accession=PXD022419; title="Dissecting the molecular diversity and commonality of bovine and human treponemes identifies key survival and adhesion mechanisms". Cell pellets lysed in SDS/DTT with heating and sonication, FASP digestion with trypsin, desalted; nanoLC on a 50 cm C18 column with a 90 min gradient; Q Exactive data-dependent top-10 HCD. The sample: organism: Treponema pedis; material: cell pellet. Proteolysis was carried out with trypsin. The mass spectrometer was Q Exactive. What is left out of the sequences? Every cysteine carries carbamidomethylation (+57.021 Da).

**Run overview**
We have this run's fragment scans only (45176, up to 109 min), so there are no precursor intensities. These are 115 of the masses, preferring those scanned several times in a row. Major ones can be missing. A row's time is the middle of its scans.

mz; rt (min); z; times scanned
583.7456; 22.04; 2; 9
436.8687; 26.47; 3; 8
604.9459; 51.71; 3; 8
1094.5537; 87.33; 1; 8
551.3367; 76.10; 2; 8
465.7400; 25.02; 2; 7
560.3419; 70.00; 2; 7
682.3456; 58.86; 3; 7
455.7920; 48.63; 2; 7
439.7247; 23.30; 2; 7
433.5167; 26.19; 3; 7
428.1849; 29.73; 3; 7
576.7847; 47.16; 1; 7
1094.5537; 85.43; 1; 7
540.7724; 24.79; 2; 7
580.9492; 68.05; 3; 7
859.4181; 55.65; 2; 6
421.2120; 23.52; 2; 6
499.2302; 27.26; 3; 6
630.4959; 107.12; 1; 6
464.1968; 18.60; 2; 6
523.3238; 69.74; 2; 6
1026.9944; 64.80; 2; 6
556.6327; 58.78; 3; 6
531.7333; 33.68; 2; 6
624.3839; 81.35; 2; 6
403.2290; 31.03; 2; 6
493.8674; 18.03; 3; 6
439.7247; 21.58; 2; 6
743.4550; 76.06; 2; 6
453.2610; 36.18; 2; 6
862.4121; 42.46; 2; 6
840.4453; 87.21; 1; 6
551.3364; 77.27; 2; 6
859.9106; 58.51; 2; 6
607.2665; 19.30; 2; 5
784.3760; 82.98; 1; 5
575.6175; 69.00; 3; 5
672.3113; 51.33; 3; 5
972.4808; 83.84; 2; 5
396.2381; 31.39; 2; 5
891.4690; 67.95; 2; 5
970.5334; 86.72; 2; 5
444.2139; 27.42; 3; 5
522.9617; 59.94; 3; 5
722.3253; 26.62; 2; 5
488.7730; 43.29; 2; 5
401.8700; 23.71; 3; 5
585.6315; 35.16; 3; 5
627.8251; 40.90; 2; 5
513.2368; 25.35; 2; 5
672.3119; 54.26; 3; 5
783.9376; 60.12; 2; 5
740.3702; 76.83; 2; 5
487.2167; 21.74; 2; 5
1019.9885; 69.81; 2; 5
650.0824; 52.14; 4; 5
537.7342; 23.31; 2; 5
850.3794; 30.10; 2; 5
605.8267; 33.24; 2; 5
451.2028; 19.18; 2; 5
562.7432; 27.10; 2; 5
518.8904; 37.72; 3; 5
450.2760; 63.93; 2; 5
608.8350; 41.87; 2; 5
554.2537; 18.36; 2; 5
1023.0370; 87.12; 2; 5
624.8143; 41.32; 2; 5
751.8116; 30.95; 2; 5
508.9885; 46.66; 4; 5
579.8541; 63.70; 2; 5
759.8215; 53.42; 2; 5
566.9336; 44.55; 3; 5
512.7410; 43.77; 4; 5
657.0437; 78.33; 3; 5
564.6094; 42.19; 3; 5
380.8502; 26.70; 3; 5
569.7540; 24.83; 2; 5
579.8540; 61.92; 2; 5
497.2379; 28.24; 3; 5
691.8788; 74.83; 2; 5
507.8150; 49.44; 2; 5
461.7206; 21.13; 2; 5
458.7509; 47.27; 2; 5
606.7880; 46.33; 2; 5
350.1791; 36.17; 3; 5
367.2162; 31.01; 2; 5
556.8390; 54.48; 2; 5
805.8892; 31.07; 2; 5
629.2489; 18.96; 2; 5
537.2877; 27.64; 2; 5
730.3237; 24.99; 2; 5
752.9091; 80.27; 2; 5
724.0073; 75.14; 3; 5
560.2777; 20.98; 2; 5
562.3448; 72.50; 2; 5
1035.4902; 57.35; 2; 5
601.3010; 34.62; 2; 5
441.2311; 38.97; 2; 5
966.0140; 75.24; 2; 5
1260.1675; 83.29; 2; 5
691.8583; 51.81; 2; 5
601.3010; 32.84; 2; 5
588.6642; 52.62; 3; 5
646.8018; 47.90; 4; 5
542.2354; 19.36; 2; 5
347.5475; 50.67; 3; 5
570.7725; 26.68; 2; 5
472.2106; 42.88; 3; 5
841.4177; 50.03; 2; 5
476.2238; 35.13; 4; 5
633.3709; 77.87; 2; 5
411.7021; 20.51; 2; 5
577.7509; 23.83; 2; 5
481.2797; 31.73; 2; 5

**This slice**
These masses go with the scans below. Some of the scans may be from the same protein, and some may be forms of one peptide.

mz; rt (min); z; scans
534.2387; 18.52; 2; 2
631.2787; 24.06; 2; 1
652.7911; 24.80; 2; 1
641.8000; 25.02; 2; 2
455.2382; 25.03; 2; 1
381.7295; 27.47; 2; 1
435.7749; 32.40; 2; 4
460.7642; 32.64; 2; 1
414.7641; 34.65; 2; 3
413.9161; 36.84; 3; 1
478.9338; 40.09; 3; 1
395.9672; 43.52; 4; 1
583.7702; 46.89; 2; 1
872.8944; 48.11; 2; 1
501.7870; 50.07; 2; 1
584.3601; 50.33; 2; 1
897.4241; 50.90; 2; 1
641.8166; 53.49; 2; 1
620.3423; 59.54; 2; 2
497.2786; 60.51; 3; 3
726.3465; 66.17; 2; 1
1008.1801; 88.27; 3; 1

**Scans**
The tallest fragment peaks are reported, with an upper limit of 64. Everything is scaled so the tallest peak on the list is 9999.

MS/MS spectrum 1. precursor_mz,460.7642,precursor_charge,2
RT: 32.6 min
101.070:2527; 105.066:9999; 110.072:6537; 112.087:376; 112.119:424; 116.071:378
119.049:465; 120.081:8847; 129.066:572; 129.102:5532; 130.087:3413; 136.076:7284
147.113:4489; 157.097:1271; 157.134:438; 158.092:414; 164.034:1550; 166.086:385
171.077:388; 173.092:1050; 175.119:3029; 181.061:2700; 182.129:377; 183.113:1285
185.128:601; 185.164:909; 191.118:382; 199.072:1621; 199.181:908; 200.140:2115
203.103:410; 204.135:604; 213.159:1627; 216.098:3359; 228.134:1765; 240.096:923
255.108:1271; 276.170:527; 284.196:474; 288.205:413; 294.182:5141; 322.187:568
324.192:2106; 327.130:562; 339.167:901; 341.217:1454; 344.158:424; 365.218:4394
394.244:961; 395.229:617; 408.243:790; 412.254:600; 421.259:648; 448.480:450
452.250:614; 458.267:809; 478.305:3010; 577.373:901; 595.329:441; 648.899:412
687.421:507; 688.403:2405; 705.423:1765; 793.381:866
Explained peaks:
120.08 F immonium
129.10 y1-H2O
294.18 y2
147.11 y1
365.22 y3
130.09 y1-NH3
216.10 b2
478.31 y4
101.07 Q immonium
688.40 y6-NH3
705.42 y6
199.07 b2-NH3
341.22 int QVL
577.37 y5
452.25 p-NH3++
412.25 int QVLA
327.13 b3-NH3
276.17 y2-H2O
284.20 int VLA
344.16 b3
Candidate: SQQVLAFK
Estimated confidence: 0.99
Competing matches: nothing close

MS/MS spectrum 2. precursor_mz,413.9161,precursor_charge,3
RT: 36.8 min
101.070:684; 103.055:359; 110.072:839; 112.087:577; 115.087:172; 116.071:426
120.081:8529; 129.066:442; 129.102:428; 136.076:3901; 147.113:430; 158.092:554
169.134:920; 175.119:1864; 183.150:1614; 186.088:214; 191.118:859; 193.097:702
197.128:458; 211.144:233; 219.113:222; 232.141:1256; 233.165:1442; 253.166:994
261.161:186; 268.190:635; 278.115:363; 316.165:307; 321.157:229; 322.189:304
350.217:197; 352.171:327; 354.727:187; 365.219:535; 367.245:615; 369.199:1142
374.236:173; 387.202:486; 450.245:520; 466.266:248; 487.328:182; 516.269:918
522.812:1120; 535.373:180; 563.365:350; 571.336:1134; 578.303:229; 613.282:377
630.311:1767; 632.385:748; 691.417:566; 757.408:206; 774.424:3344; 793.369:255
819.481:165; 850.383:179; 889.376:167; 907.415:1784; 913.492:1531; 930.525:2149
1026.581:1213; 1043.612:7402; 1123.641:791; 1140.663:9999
Explained peaks:
1140.66 y9
120.08 F immonium
1043.61 y8
774.42 y6
930.53 y7
175.12 y1
183.15 int PI-CO
913.49 y7-NH3
1026.58 y8-NH3
169.13 a2
1123.64 y9-NH3
101.07 Q immonium
367.25 int PIR
112.09 R-NH3 immonium
158.09 y1-NH3
450.25 y3
197.13 b2
563.37 b5
322.19 y2
211.14 int PI
578.30 y4
535.37 a5
Candidate: VPIRPVQQFR
Estimated confidence: 0.99
Competing matches: nothing close

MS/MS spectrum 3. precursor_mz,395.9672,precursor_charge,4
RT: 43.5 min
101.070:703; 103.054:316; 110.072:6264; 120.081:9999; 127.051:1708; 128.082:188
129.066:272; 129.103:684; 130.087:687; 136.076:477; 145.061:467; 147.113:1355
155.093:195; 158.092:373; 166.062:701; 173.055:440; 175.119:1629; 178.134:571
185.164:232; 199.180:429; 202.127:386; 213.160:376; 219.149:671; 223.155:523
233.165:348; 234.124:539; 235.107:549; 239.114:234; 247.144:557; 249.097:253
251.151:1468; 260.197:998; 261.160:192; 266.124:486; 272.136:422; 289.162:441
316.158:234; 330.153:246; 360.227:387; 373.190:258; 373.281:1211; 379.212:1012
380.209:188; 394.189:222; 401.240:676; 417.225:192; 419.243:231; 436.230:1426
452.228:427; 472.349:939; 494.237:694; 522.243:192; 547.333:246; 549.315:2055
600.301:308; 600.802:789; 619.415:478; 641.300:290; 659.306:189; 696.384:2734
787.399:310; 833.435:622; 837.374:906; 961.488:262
Explained peaks:
120.08 F immonium
110.07 H immonium
696.38 y5
549.32 y4
175.12 y1
251.15 int LH
436.23 y3
600.80 y9-NH3++
101.07 Q immonium
833.44 y6
223.16 int LH-CO
266.12 int HQ
289.16 y2
199.18 a2
452.23 y10+++
272.14 y2-NH3
158.09 y1-NH3
233.17 int FL-CO
961.49 y7
522.24 int HQQQ
261.16 int FL
417.23 y6++
Candidate: ILHQQQHFLFNR
Estimated confidence: 0.99
Competing matches: nothing close

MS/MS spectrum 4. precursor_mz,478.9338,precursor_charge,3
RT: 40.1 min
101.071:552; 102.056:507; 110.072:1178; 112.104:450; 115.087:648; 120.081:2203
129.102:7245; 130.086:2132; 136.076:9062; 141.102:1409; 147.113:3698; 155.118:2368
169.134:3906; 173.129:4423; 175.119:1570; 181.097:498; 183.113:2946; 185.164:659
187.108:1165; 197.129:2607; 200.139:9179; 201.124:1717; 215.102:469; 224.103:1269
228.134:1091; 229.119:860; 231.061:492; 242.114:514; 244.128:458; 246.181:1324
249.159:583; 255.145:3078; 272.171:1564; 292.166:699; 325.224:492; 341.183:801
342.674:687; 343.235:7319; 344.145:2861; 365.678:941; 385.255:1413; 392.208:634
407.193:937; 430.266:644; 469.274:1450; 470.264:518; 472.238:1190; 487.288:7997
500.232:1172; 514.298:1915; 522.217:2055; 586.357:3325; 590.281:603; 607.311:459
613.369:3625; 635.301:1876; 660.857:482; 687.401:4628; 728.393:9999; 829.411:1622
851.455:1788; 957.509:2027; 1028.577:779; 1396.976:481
Explained peaks:
136.08 Y immonium
487.29 y5
343.24 y3
129.10 y1-H2O
687.40 y7
147.11 y1
586.36 y6
344.15 int DDL
130.09 y1-NH3
522.22 b4
635.30 b5
469.27 y5-H2O
246.18 y2
224.10 int GSP-H2O
472.24 int KDDL
407.19 b3
341.18 int VGSP
292.17 b2
430.27 y4
470.26 y5-NH3
242.11 int GSP
325.22 y3-H2O
607.31 a5
244.13 int VGS
Candidate: YKDDLLTVGSPVK
Estimated confidence: 0.99
Competing matches: nothing close

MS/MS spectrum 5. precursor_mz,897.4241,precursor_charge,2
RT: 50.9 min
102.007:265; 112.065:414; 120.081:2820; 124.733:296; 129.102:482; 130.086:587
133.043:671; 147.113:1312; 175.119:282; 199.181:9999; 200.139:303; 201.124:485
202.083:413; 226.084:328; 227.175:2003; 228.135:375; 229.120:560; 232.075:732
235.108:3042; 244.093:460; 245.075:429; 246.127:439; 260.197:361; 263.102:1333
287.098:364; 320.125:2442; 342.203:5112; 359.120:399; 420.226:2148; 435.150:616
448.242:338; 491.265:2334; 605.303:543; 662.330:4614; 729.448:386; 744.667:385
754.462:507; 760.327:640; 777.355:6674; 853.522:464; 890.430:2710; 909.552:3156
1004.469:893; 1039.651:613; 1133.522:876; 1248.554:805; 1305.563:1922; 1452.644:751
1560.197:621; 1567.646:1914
Explained peaks:
199.18 a2
777.36 y7
342.20 b3
662.33 y6
235.11 int DF-CO
120.08 F immonium
890.43 y8
320.13 int DFG
491.27 y4
420.23 y3
227.18 b2
1305.56 y12
1567.65 y14
263.10 int DF
147.11 y1
1004.47 y9
1133.52 y10
1248.55 y11
1452.64 y13
232.08 int AC
133.04 C(cam) immonium
760.33 y7-NH3
435.15 int DFGD
130.09 y1-NH3
229.12 int ID
605.30 y5
201.12 int ID-CO
129.10 y1-H2O
244.09 int EN
245.08 int DE
359.12 int DEN
228.14 int NI
287.10 int DGN
260.20 y2
226.08 int EN-H2O
200.14 int NI-CO
Candidate: IIDFGDENIDGNACLK
Estimated confidence: 0.99
Competing matches: nothing close

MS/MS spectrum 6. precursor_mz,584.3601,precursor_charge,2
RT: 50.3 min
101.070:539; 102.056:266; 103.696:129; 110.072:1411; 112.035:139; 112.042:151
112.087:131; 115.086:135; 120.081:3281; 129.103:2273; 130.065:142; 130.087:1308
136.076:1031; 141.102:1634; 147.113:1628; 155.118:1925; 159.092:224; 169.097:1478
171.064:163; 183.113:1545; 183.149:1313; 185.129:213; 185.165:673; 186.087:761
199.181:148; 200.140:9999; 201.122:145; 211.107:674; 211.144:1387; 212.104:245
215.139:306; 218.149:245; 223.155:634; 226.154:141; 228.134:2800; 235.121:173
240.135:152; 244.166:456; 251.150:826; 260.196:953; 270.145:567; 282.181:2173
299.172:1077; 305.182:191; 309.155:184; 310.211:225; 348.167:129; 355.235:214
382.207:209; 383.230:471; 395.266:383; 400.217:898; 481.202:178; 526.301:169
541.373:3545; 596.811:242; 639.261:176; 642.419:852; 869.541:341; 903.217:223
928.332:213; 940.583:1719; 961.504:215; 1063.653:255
Explained peaks:
200.14 a2
541.37 y5
228.13 b2
129.10 y1-H2O
282.18 int PAI
940.58 y9
141.10 int PA-CO
147.11 y1
169.10 int PA
130.09 y1-NH3
299.17 b3
260.20 y2
400.22 int ANLT
642.42 y6
186.09 int AN
211.11 b2-NH3
270.15 int TPA
383.23 int LTPA
395.27 int PAIL
869.54 y8
215.14 int LT
185.13 int IA
526.30 b5
Candidate: NIANLTPAILK
Estimated confidence: 0.99
Competing matches: nothing close

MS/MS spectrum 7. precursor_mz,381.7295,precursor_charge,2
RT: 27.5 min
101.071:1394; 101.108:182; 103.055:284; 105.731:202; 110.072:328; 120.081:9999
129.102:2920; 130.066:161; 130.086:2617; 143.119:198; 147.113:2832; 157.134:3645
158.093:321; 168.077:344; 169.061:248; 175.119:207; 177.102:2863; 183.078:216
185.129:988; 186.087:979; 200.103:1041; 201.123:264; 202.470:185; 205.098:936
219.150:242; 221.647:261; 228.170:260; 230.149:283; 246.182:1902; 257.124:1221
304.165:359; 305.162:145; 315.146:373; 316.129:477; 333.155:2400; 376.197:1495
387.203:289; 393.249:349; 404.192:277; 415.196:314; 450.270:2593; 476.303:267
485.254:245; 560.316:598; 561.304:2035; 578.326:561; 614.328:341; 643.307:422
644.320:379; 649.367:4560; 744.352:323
Explained peaks:
120.08 F immonium
649.37 y6
157.13 a2
129.10 y1-H2O
177.10 int GF-CO
147.11 y1
130.09 y1-NH3
450.27 y4
333.16 int QGF
561.30 y5-NH3
246.18 y2
101.07 Q immonium
257.12 int AQG
200.10 int AQ
185.13 b2
186.09 int QG
205.10 int GF
578.33 y5
304.17 int GFV
393.25 y3
158.09 int QG-CO
404.19 int AQGF
228.17 y2-H2O
101.11 K immonium
Candidate: LAQGFVK
Estimated confidence: 0.99
Competing matches: nothing close

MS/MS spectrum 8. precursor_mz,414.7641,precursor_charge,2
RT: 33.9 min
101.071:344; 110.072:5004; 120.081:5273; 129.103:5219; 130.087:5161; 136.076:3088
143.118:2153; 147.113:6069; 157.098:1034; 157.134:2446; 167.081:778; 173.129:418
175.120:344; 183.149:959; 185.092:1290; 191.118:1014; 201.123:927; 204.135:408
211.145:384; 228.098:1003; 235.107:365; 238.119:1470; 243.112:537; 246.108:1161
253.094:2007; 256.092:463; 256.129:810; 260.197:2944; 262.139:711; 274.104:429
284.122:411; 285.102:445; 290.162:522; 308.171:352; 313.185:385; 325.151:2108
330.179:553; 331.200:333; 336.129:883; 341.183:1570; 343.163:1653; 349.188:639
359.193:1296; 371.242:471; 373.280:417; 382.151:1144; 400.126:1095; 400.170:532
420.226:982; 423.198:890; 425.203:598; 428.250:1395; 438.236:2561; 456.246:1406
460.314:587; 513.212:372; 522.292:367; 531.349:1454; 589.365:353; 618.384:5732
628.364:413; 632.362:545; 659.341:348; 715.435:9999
Explained peaks:
715.44 y7
147.11 y1
618.38 y6
129.10 y1-H2O
130.09 y1-NH3
260.20 y2
438.24 b5-H2O
343.16 int PSAS
238.12 int PSA-H2O
531.35 y5
456.25 b5
428.25 a5
359.19 int SASI
246.11 int SAS
228.10 int SAS-H2O
183.15 a2
256.13 int PSA
460.31 y4
373.28 y3
211.15 b2
Candidate: LPSASIIK
Estimated confidence: 0.99
Competing matches: nothing close

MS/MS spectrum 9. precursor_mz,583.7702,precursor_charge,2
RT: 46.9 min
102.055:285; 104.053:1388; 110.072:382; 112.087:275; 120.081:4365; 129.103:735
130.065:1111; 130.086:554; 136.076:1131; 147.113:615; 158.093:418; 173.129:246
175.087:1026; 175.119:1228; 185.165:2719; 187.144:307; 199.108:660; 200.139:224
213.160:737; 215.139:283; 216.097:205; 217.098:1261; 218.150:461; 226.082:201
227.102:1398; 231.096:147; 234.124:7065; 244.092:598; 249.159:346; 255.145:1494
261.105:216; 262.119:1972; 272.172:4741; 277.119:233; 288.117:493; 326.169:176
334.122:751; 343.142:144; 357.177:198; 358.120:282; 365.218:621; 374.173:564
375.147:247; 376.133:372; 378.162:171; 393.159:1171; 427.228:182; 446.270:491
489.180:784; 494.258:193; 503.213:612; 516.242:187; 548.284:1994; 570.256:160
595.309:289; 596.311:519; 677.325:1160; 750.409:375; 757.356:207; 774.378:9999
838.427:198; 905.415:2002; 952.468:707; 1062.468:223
Explained peaks:
774.38 y6
234.12 a2
272.17 y2
120.08 F immonium
905.42 y7
548.28 y4
262.12 b2
255.15 y2-NH3
227.10 int PE
104.05 M immonium
175.12 y1
393.16 b3
677.33 y5
199.11 int PE-CO
503.21 int PEFE
374.17 int PEF
158.09 y1-NH3
376.13 b3-NH3
102.06 E immonium
112.09 R-NH3 immonium
375.15 b3-H2O
277.12 int EF
757.36 y6-NH3
Candidate: NFMPEFEPR
Estimated confidence: 0.99
Competing matches: nothing close

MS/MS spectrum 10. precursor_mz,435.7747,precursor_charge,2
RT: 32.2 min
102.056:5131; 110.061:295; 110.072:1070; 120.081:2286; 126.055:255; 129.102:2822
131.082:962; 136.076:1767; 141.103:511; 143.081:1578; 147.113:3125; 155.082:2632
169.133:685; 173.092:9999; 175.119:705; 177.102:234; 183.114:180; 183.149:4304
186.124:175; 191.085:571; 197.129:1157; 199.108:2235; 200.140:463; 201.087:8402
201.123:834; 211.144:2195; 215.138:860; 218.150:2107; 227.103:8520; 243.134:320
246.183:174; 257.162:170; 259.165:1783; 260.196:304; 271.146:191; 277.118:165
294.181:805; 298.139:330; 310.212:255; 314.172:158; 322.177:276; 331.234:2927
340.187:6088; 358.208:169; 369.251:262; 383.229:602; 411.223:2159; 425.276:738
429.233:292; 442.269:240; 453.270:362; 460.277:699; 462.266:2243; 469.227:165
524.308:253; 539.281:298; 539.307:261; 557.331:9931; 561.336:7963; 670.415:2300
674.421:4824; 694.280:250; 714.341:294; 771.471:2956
Explained peaks:
561.34 y5
674.42 y6
771.47 y7
462.27 y4
197.13 b2
175.12 y1
169.13 a2
310.21 b3
257.16 y2-NH3
358.21 y3-NH3
Candidate: VPIVSTVR
Estimated confidence: 0.95
Competing matches: nothing close
Likely also present: AELPEIAK (2+, m/z 435.75): y1 147.11, b2 201.09, y2 218.15, b3 314.17, y3 331.23, b4 411.22, y4 460.28, y5 557.33, y6 670.42

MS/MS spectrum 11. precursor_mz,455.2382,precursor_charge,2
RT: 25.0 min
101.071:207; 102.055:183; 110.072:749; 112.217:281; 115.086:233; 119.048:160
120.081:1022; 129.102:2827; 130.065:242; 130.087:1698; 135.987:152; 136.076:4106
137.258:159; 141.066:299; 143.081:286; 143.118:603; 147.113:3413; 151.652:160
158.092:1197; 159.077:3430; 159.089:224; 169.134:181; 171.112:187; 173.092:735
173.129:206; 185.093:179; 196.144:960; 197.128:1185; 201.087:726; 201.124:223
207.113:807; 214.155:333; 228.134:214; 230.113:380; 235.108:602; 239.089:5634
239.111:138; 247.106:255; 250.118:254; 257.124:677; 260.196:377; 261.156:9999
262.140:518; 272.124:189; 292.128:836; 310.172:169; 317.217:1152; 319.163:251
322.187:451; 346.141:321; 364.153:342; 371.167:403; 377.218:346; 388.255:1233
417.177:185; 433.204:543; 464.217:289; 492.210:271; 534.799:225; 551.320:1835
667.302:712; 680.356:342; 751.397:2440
Explained peaks:
136.08 Y immonium
159.08 b2
147.11 y1
129.10 y1-H2O
751.40 y7
551.32 y5
130.09 y1-NH3
388.26 y4
317.22 y3
292.13 int YAG
230.11 b3
260.20 y2
680.36 y6
141.07 b2-H2O
272.12 int AAE
102.06 E immonium
Candidate: SAAEYAGIK
Estimated confidence: 0.99
Competing matches: nothing close

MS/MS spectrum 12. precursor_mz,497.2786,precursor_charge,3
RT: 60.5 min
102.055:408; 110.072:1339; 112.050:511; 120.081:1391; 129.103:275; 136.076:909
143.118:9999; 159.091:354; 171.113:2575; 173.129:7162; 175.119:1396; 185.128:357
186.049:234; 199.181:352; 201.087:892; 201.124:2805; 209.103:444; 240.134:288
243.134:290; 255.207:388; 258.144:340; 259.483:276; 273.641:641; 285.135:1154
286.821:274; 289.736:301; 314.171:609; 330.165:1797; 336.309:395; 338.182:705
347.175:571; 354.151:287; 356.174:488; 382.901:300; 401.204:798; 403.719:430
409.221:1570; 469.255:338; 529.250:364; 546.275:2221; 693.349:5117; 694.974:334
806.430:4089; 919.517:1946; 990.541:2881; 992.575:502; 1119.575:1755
Explained peaks:
143.12 a2
173.13 int SL-CO
693.35 y5
806.43 y6
990.54 y8
201.12 int SL
171.11 b2
546.28 y4
919.52 y7
330.17 int SLE
1119.58 y9
409.22 y3
175.12 y1
120.08 F immonium
110.07 H immonium
285.14 int FH
136.08 Y immonium
201.09 int EA
401.20 int SLEA
338.18 y2
273.64 y4++
314.17 int LEA
347.18 y5++
356.17 int FHA
209.10 int HA
403.72 y6++
102.06 E immonium
529.25 y4-NH3
185.13 int AL
258.14 b3
469.26 int IFHA
243.13 int LE
240.13 b3-H2O
Candidate: AVSLEALIFHAYR
Estimated confidence: 0.99
Competing matches: nothing close

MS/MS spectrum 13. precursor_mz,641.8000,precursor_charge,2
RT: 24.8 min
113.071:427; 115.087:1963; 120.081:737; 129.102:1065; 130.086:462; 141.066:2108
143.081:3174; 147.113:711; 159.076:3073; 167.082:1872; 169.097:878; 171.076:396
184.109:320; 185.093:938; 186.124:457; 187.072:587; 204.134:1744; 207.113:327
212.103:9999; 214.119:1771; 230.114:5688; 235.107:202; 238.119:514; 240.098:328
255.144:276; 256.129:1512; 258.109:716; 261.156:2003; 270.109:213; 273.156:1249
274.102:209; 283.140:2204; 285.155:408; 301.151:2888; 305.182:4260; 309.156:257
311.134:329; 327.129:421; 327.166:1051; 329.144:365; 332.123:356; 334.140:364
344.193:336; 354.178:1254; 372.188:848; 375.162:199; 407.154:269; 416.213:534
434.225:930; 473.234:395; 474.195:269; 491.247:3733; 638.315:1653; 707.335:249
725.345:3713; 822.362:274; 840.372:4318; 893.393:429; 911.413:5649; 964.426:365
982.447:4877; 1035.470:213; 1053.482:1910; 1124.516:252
Explained peaks:
212.10 b3-H2O
230.11 b3
911.41 y9
982.45 y10
840.37 y8
305.18 y3
491.25 y5
725.35 y7
143.08 int AA
159.08 b2
301.15 b4
283.14 b4-H2O
141.07 b2-H2O
115.09 int AA-CO
1053.48 y11
214.12 int AAA
204.13 y2
638.32 y6
354.18 b5-H2O
273.16 a4
129.10 y1-H2O
434.23 y4
372.19 b5
120.08 F immonium
258.11 int AAD
147.11 y1
187.07 int AD
416.21 y4-H2O
130.09 y1-NH3
186.12 y2-H2O
893.39 y9-H2O
285.16 int AAAA
473.23 y5-H2O
329.14 int AAAD
334.14 int FGE
344.19 a5
207.11 int SF-CO
822.36 y8-H2O
407.15 int DSFG
1124.52 y12
707.34 y7-H2O
1035.47 y11-H2O
274.10 int ADS
235.11 int SF
Candidate: ASAAAADSFGETGK
Estimated confidence: 0.99
Competing matches: nothing close

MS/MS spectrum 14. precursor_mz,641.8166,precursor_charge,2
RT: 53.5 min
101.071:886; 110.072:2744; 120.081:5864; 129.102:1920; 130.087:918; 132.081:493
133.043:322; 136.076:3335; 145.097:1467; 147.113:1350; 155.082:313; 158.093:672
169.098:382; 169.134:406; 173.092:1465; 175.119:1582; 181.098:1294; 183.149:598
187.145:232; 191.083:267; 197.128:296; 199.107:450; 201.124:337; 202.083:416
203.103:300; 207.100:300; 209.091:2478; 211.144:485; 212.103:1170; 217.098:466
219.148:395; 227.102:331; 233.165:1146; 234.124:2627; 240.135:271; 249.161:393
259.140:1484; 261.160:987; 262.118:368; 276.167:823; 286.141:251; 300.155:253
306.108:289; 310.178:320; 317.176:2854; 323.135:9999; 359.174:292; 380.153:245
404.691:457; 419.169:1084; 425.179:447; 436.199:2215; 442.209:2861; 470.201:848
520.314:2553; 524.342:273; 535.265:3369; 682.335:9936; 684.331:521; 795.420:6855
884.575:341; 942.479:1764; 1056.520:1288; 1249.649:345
Explained peaks:
323.14 b3-H2O
682.34 y5
795.42 y6
120.08 F immonium
535.27 y4
234.12 int NF-CO
209.09 b2-H2O
436.20 y3
942.48 y7
175.12 y1
259.14 y2-NH3
1056.52 y8
212.10 int PN
233.17 int FL-CO
419.17 y3-NH3
261.16 int FL
470.20 b4-H2O
276.17 y2
158.09 y1-NH3
199.11 a2
262.12 int NF
227.10 b2
133.04 C(cam) immonium
359.17 int PNF
Candidate: EPNFLFVCTR
Estimated confidence: 0.99
Competing matches: nothing close

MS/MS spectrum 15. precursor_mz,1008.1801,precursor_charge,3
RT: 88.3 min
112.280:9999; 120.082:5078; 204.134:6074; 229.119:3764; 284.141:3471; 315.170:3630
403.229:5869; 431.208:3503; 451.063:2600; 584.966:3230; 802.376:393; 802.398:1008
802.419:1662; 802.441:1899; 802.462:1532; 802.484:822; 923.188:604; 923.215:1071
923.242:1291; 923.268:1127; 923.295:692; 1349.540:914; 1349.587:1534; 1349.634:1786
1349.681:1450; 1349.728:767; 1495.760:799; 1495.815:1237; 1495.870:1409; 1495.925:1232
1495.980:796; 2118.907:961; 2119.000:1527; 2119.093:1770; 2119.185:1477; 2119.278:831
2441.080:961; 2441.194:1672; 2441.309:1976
Explained peaks:
204.13 y2
403.23 y4
120.08 F immonium
229.12 b2
315.17 y3-NH3
431.21 int PWF
802.44 y9
1349.63 y14
Candidate: VETLDPWFLFGLGVVCGCGIAGSAIAQGK
Estimated confidence: 0.60
Competing matches: nothing close

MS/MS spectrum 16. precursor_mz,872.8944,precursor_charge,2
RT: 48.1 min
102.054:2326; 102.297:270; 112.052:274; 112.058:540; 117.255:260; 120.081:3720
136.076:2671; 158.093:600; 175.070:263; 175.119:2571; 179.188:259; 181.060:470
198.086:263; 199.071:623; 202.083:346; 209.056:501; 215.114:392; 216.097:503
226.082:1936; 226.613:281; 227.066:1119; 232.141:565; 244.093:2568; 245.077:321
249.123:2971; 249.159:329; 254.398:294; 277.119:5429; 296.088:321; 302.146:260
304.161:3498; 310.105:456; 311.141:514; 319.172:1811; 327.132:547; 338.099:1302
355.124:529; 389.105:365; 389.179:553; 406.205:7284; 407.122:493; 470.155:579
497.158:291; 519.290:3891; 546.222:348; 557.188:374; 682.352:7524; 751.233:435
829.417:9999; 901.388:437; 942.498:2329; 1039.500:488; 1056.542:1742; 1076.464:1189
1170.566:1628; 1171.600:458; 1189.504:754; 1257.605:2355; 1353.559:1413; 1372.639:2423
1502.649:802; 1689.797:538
Explained peaks:
829.42 y7
682.35 y6
406.21 y4
519.29 y5
120.08 F immonium
136.08 Y immonium
175.12 y1
244.09 b2
1372.64 y12
1257.61 y11
942.50 y8
102.05 a1
226.08 b2-H2O
319.17 y3
1056.54 y9
227.07 b2-NH3
158.09 y1-NH3
470.16 b4-H2O
232.14 y2
389.18 y4-NH3
355.12 b3-H2O
311.14 int FY
216.10 a2
215.11 y2-NH3
557.19 b5-H2O
202.08 int SN
245.08 int ED
175.07 int SS
302.15 y3-NH3
Candidate: ENEDSNNLFYISSGR
Estimated confidence: 0.99
Competing matches: nothing close

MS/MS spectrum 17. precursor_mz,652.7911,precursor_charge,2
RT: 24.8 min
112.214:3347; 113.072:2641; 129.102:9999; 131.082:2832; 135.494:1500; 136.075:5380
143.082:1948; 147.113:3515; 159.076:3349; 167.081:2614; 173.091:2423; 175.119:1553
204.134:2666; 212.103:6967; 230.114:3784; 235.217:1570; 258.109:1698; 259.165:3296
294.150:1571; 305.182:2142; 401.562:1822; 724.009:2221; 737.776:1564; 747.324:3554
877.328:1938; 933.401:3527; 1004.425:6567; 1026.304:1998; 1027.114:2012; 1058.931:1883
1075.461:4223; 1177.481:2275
Compared with scan 13, this peptide measures about 21.98 Da heavier. Recurring here: scan 13's b2, b3, y1, y2 and y3. Shifted by that mass: scan 13's y7 to 747.32, y9 to 933.40, y10 to 1004.43, y11 to 1075.46.
Explained peaks:
129.10 y1-H2O
212.10 b3-H2O
1004.43 y10
1075.46 y11
230.11 b3
747.32 y7
933.40 y9
147.11 y1
159.08 b2
131.08 a2
204.13 y2
305.18 y3
143.08 int AA
258.11 int AAD
Candidate: ASAAAADSFGETGK with a sodium ion in place of a proton (+21.982 Da) (unlocalised)
Estimated confidence: 0.90
Competing matches: nothing close

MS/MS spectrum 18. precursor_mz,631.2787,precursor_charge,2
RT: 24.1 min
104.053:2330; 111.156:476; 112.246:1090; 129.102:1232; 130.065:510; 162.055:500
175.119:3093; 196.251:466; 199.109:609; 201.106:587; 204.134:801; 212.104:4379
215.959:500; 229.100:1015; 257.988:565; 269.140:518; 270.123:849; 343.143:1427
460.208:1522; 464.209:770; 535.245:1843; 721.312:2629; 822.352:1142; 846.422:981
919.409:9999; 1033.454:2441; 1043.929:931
Explained peaks:
919.41 y9
212.10 int PN
175.12 y1
721.31 y7
1033.45 y10
104.05 M immonium
535.25 y5
460.21 y9++
343.14 b3
822.35 y8
229.10 b2
464.21 y4
199.11 int PT
201.11 a2
Candidate: MPNPTGEASSDR
Estimated confidence: 0.99
Competing matches: nothing close

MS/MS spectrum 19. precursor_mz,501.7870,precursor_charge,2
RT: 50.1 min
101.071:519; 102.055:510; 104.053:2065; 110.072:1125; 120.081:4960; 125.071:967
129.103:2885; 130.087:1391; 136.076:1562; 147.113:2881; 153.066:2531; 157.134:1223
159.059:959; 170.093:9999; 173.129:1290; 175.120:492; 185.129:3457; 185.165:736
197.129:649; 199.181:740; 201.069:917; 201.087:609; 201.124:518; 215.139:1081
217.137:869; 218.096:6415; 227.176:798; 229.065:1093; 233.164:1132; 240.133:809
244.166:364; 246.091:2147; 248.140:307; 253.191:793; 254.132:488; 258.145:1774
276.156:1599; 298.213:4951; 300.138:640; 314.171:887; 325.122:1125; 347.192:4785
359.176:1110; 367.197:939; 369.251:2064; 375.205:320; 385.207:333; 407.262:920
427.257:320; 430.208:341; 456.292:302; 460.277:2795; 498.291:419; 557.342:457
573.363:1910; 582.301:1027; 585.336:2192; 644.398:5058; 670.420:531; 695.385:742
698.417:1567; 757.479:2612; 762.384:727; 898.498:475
Explained peaks:
218.10 a2
644.40 y6
298.21 int LAL
347.19 y3
129.10 y1-H2O
147.11 y1
460.28 y4
757.48 y7
246.09 b2
104.05 M immonium
369.25 int ALIA
573.36 y5
258.15 y2-H2O
276.16 y2
130.09 y1-NH3
359.18 b3
229.07 b2-NH3
314.17 int IAE
102.06 E immonium
430.21 b4
427.26 int LIAE
Candidate: NMLALIAEK
Estimated confidence: 0.99
Competing matches: nothing close

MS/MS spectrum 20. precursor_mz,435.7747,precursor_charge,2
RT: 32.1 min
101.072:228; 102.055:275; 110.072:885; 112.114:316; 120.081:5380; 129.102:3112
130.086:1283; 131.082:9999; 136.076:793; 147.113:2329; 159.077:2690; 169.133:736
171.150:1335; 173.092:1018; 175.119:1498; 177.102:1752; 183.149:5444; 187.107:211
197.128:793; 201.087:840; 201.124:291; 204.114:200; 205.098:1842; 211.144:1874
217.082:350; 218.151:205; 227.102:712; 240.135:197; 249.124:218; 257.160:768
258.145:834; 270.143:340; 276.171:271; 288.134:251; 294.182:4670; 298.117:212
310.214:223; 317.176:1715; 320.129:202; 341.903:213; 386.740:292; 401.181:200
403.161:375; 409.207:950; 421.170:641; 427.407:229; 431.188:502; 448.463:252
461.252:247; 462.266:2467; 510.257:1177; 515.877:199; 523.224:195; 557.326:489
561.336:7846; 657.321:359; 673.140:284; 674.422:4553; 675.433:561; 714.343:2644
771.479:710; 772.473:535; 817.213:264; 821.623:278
Same precursor as scan 10 and at about the same time. Recurring here: that scan's b2, b3, y1, y4, y5, y6 and y7.
Explained peaks:
561.34 y5
674.42 y6
462.27 y4
175.12 y1
197.13 b2
257.16 y2-NH3
169.13 a2
771.48 y7
310.21 b3
Candidate: VPIVSTVR
Estimated confidence: 0.98
Competing matches: nothing close
Likely also present: SAGFTDFK (2+, m/z 436.71): y1 147.11, b2 159.08, y2 294.18, y3 409.21, y4 510.26, y5 657.32, y6 714.34

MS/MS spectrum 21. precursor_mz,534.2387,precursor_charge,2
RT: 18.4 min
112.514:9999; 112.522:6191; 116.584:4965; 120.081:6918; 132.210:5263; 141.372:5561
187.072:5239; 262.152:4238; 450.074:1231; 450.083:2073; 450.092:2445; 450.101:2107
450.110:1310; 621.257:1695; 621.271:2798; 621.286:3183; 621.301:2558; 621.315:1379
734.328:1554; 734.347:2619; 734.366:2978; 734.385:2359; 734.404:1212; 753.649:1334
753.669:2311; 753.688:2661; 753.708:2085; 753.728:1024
Explained peaks:
187.07 b2
262.15 y2
621.29 y5
734.37 y6
Candidate: GEM(+15.99)IETESR
Estimated confidence: 0.99
Competing matches: nothing close

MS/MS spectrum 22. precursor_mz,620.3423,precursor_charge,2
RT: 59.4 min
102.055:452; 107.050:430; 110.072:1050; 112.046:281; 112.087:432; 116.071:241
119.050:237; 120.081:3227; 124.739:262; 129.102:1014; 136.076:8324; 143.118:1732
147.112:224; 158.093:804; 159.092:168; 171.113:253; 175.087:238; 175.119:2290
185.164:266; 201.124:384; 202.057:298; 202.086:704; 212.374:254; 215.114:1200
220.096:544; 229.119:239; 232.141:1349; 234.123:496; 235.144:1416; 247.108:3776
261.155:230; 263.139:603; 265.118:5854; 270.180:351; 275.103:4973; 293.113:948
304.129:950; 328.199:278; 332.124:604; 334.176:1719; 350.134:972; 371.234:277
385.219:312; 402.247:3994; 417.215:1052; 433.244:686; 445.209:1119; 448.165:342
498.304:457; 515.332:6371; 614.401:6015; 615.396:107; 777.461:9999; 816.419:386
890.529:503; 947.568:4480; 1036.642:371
Explained peaks:
777.46 y7
136.08 Y immonium
515.33 y5
614.40 y6
265.12 a2
275.10 b2-H2O
947.57 y9
402.25 y4
175.12 y1
143.12 int GL-CO
334.18 int YGL
235.14 int YV-CO
232.14 y2
215.11 y2-NH3
445.21 b4-H2O
350.13 b3
293.11 b2
158.09 y1-NH3
433.24 int GLYV
332.12 b3-H2O
263.14 int YV
498.30 y5-NH3
102.06 a1
112.09 R-NH3 immonium
270.18 int VLG
385.22 y4-NH3
328.20 y3-NH3
171.11 int GL
Candidate: EYGLYVLGIGR
Estimated confidence: 0.99
Competing matches: nothing close

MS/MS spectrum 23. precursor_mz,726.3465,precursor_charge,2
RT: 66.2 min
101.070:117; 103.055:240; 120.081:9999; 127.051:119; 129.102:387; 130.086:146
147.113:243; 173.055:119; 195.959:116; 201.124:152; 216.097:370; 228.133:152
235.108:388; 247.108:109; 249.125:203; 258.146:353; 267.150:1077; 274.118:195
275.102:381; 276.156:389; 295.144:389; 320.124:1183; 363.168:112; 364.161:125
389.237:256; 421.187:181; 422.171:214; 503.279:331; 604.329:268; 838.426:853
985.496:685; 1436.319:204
Explained peaks:
120.08 F immonium
320.12 b3
267.15 int FF-CO
838.43 y7
985.50 y8
276.16 y2
295.14 int FF
235.11 int FS
129.10 y1-H2O
216.10 int TN
258.15 y2-H2O
503.28 y4
604.33 y5
389.24 y3
147.11 y1
228.13 int NI
130.09 y1-NH3
173.06 b2
363.17 int FTN
Candidate: GDFFFSFTNIEK
Estimated confidence: 0.99
Competing matches: nothing close

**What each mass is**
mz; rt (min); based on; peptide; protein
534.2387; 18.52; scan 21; GEM(+15.99)IETESR; ABC transporter permease (S5ZZW2)
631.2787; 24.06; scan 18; MPNPTGEASSDR; HTH OST-type domain-containing protein (S6A919)
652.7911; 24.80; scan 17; ASAAAADSFGETGK with a sodium ion in place of a proton (+21.982 Da); the site is not settled; ntpK
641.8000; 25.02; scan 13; ASAAAADSFGETGK; ntpK
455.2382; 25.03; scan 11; SAAEYAGIK; ABC transporter permease (S5ZZW2)
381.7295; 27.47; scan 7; LAQGFVK; Cyclic nucleotide-binding protein (S5ZL05)
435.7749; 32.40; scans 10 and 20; VPIVSTVR; Cyclic nucleotide-binding protein (S5ZL05)
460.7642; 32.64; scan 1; SQQVLAFK; Cyclic nucleotide-binding protein (S5ZL05)
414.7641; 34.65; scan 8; LPSASIIK; ABC transporter permease (S5ZZW2)
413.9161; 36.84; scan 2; VPIRPVQQFR; HTH OST-type domain-containing protein (S6A919)
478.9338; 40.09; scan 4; YKDDLLTVGSPVK; HTH OST-type domain-containing protein (S6A919)
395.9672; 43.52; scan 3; ILHQQQHFLFNR; Cyclic nucleotide-binding protein (S5ZL05)
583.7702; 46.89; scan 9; NFMPEFEPR; HTH OST-type domain-containing protein (S6A919)
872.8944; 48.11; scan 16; ENEDSNNLFYISSGR; Cyclic nucleotide-binding protein (S5ZL05)
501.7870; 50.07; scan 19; NMLALIAEK; Cyclic nucleotide-binding protein (S5ZL05)
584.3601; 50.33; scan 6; NIANLTPAILK; Cyclic nucleotide-binding protein (S5ZL05)
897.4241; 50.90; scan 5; IIDFGDENIDGNACLK; Cyclic nucleotide-binding protein (S5ZL05)
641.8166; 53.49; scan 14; EPNFLFVCTR; Cyclic nucleotide-binding protein (S5ZL05)
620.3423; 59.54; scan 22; EYGLYVLGIGR; HTH OST-type domain-containing protein (S6A919)
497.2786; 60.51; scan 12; AVSLEALIFHAYR; HTH OST-type domain-containing protein (S6A919)
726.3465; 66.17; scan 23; GDFFFSFTNIEK; HTH OST-type domain-containing protein (S6A919)
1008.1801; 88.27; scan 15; VETLDPWFLFGLGVVCGCGIAGSAIAQGK (uncertain); ntpK, if the peptide is right

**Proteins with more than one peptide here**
- Scans 1, 3, 5, 6, 7, 10, 14, 16, 19 and 20: 9 peptides of Cyclic nucleotide-binding protein (TPE_0756, S5ZL05, Treponema pedis). These scans cover residues 4-11, 51-66, 97-106, 119-130, 211-219, 273-279, 299-317 and 325-339 of its 429 residues.
- Scans 2, 4, 9, 12, 18, 22 and 23: 7 peptides of HTH OST-type domain-containing protein (TPE_2335, S6A919, Treponema pedis). These scans cover residues 56-65, 110-120, 156-168, 189-197, 260-271, 273-285 and 291-302 of its 314 residues.
- Scans 8, 11 and 21: 3 peptides of ABC transporter permease (TPE_1413, S5ZZW2, Treponema pedis). These scans cover residues 174-182, 239-247 and 365-372 of its 375 residues.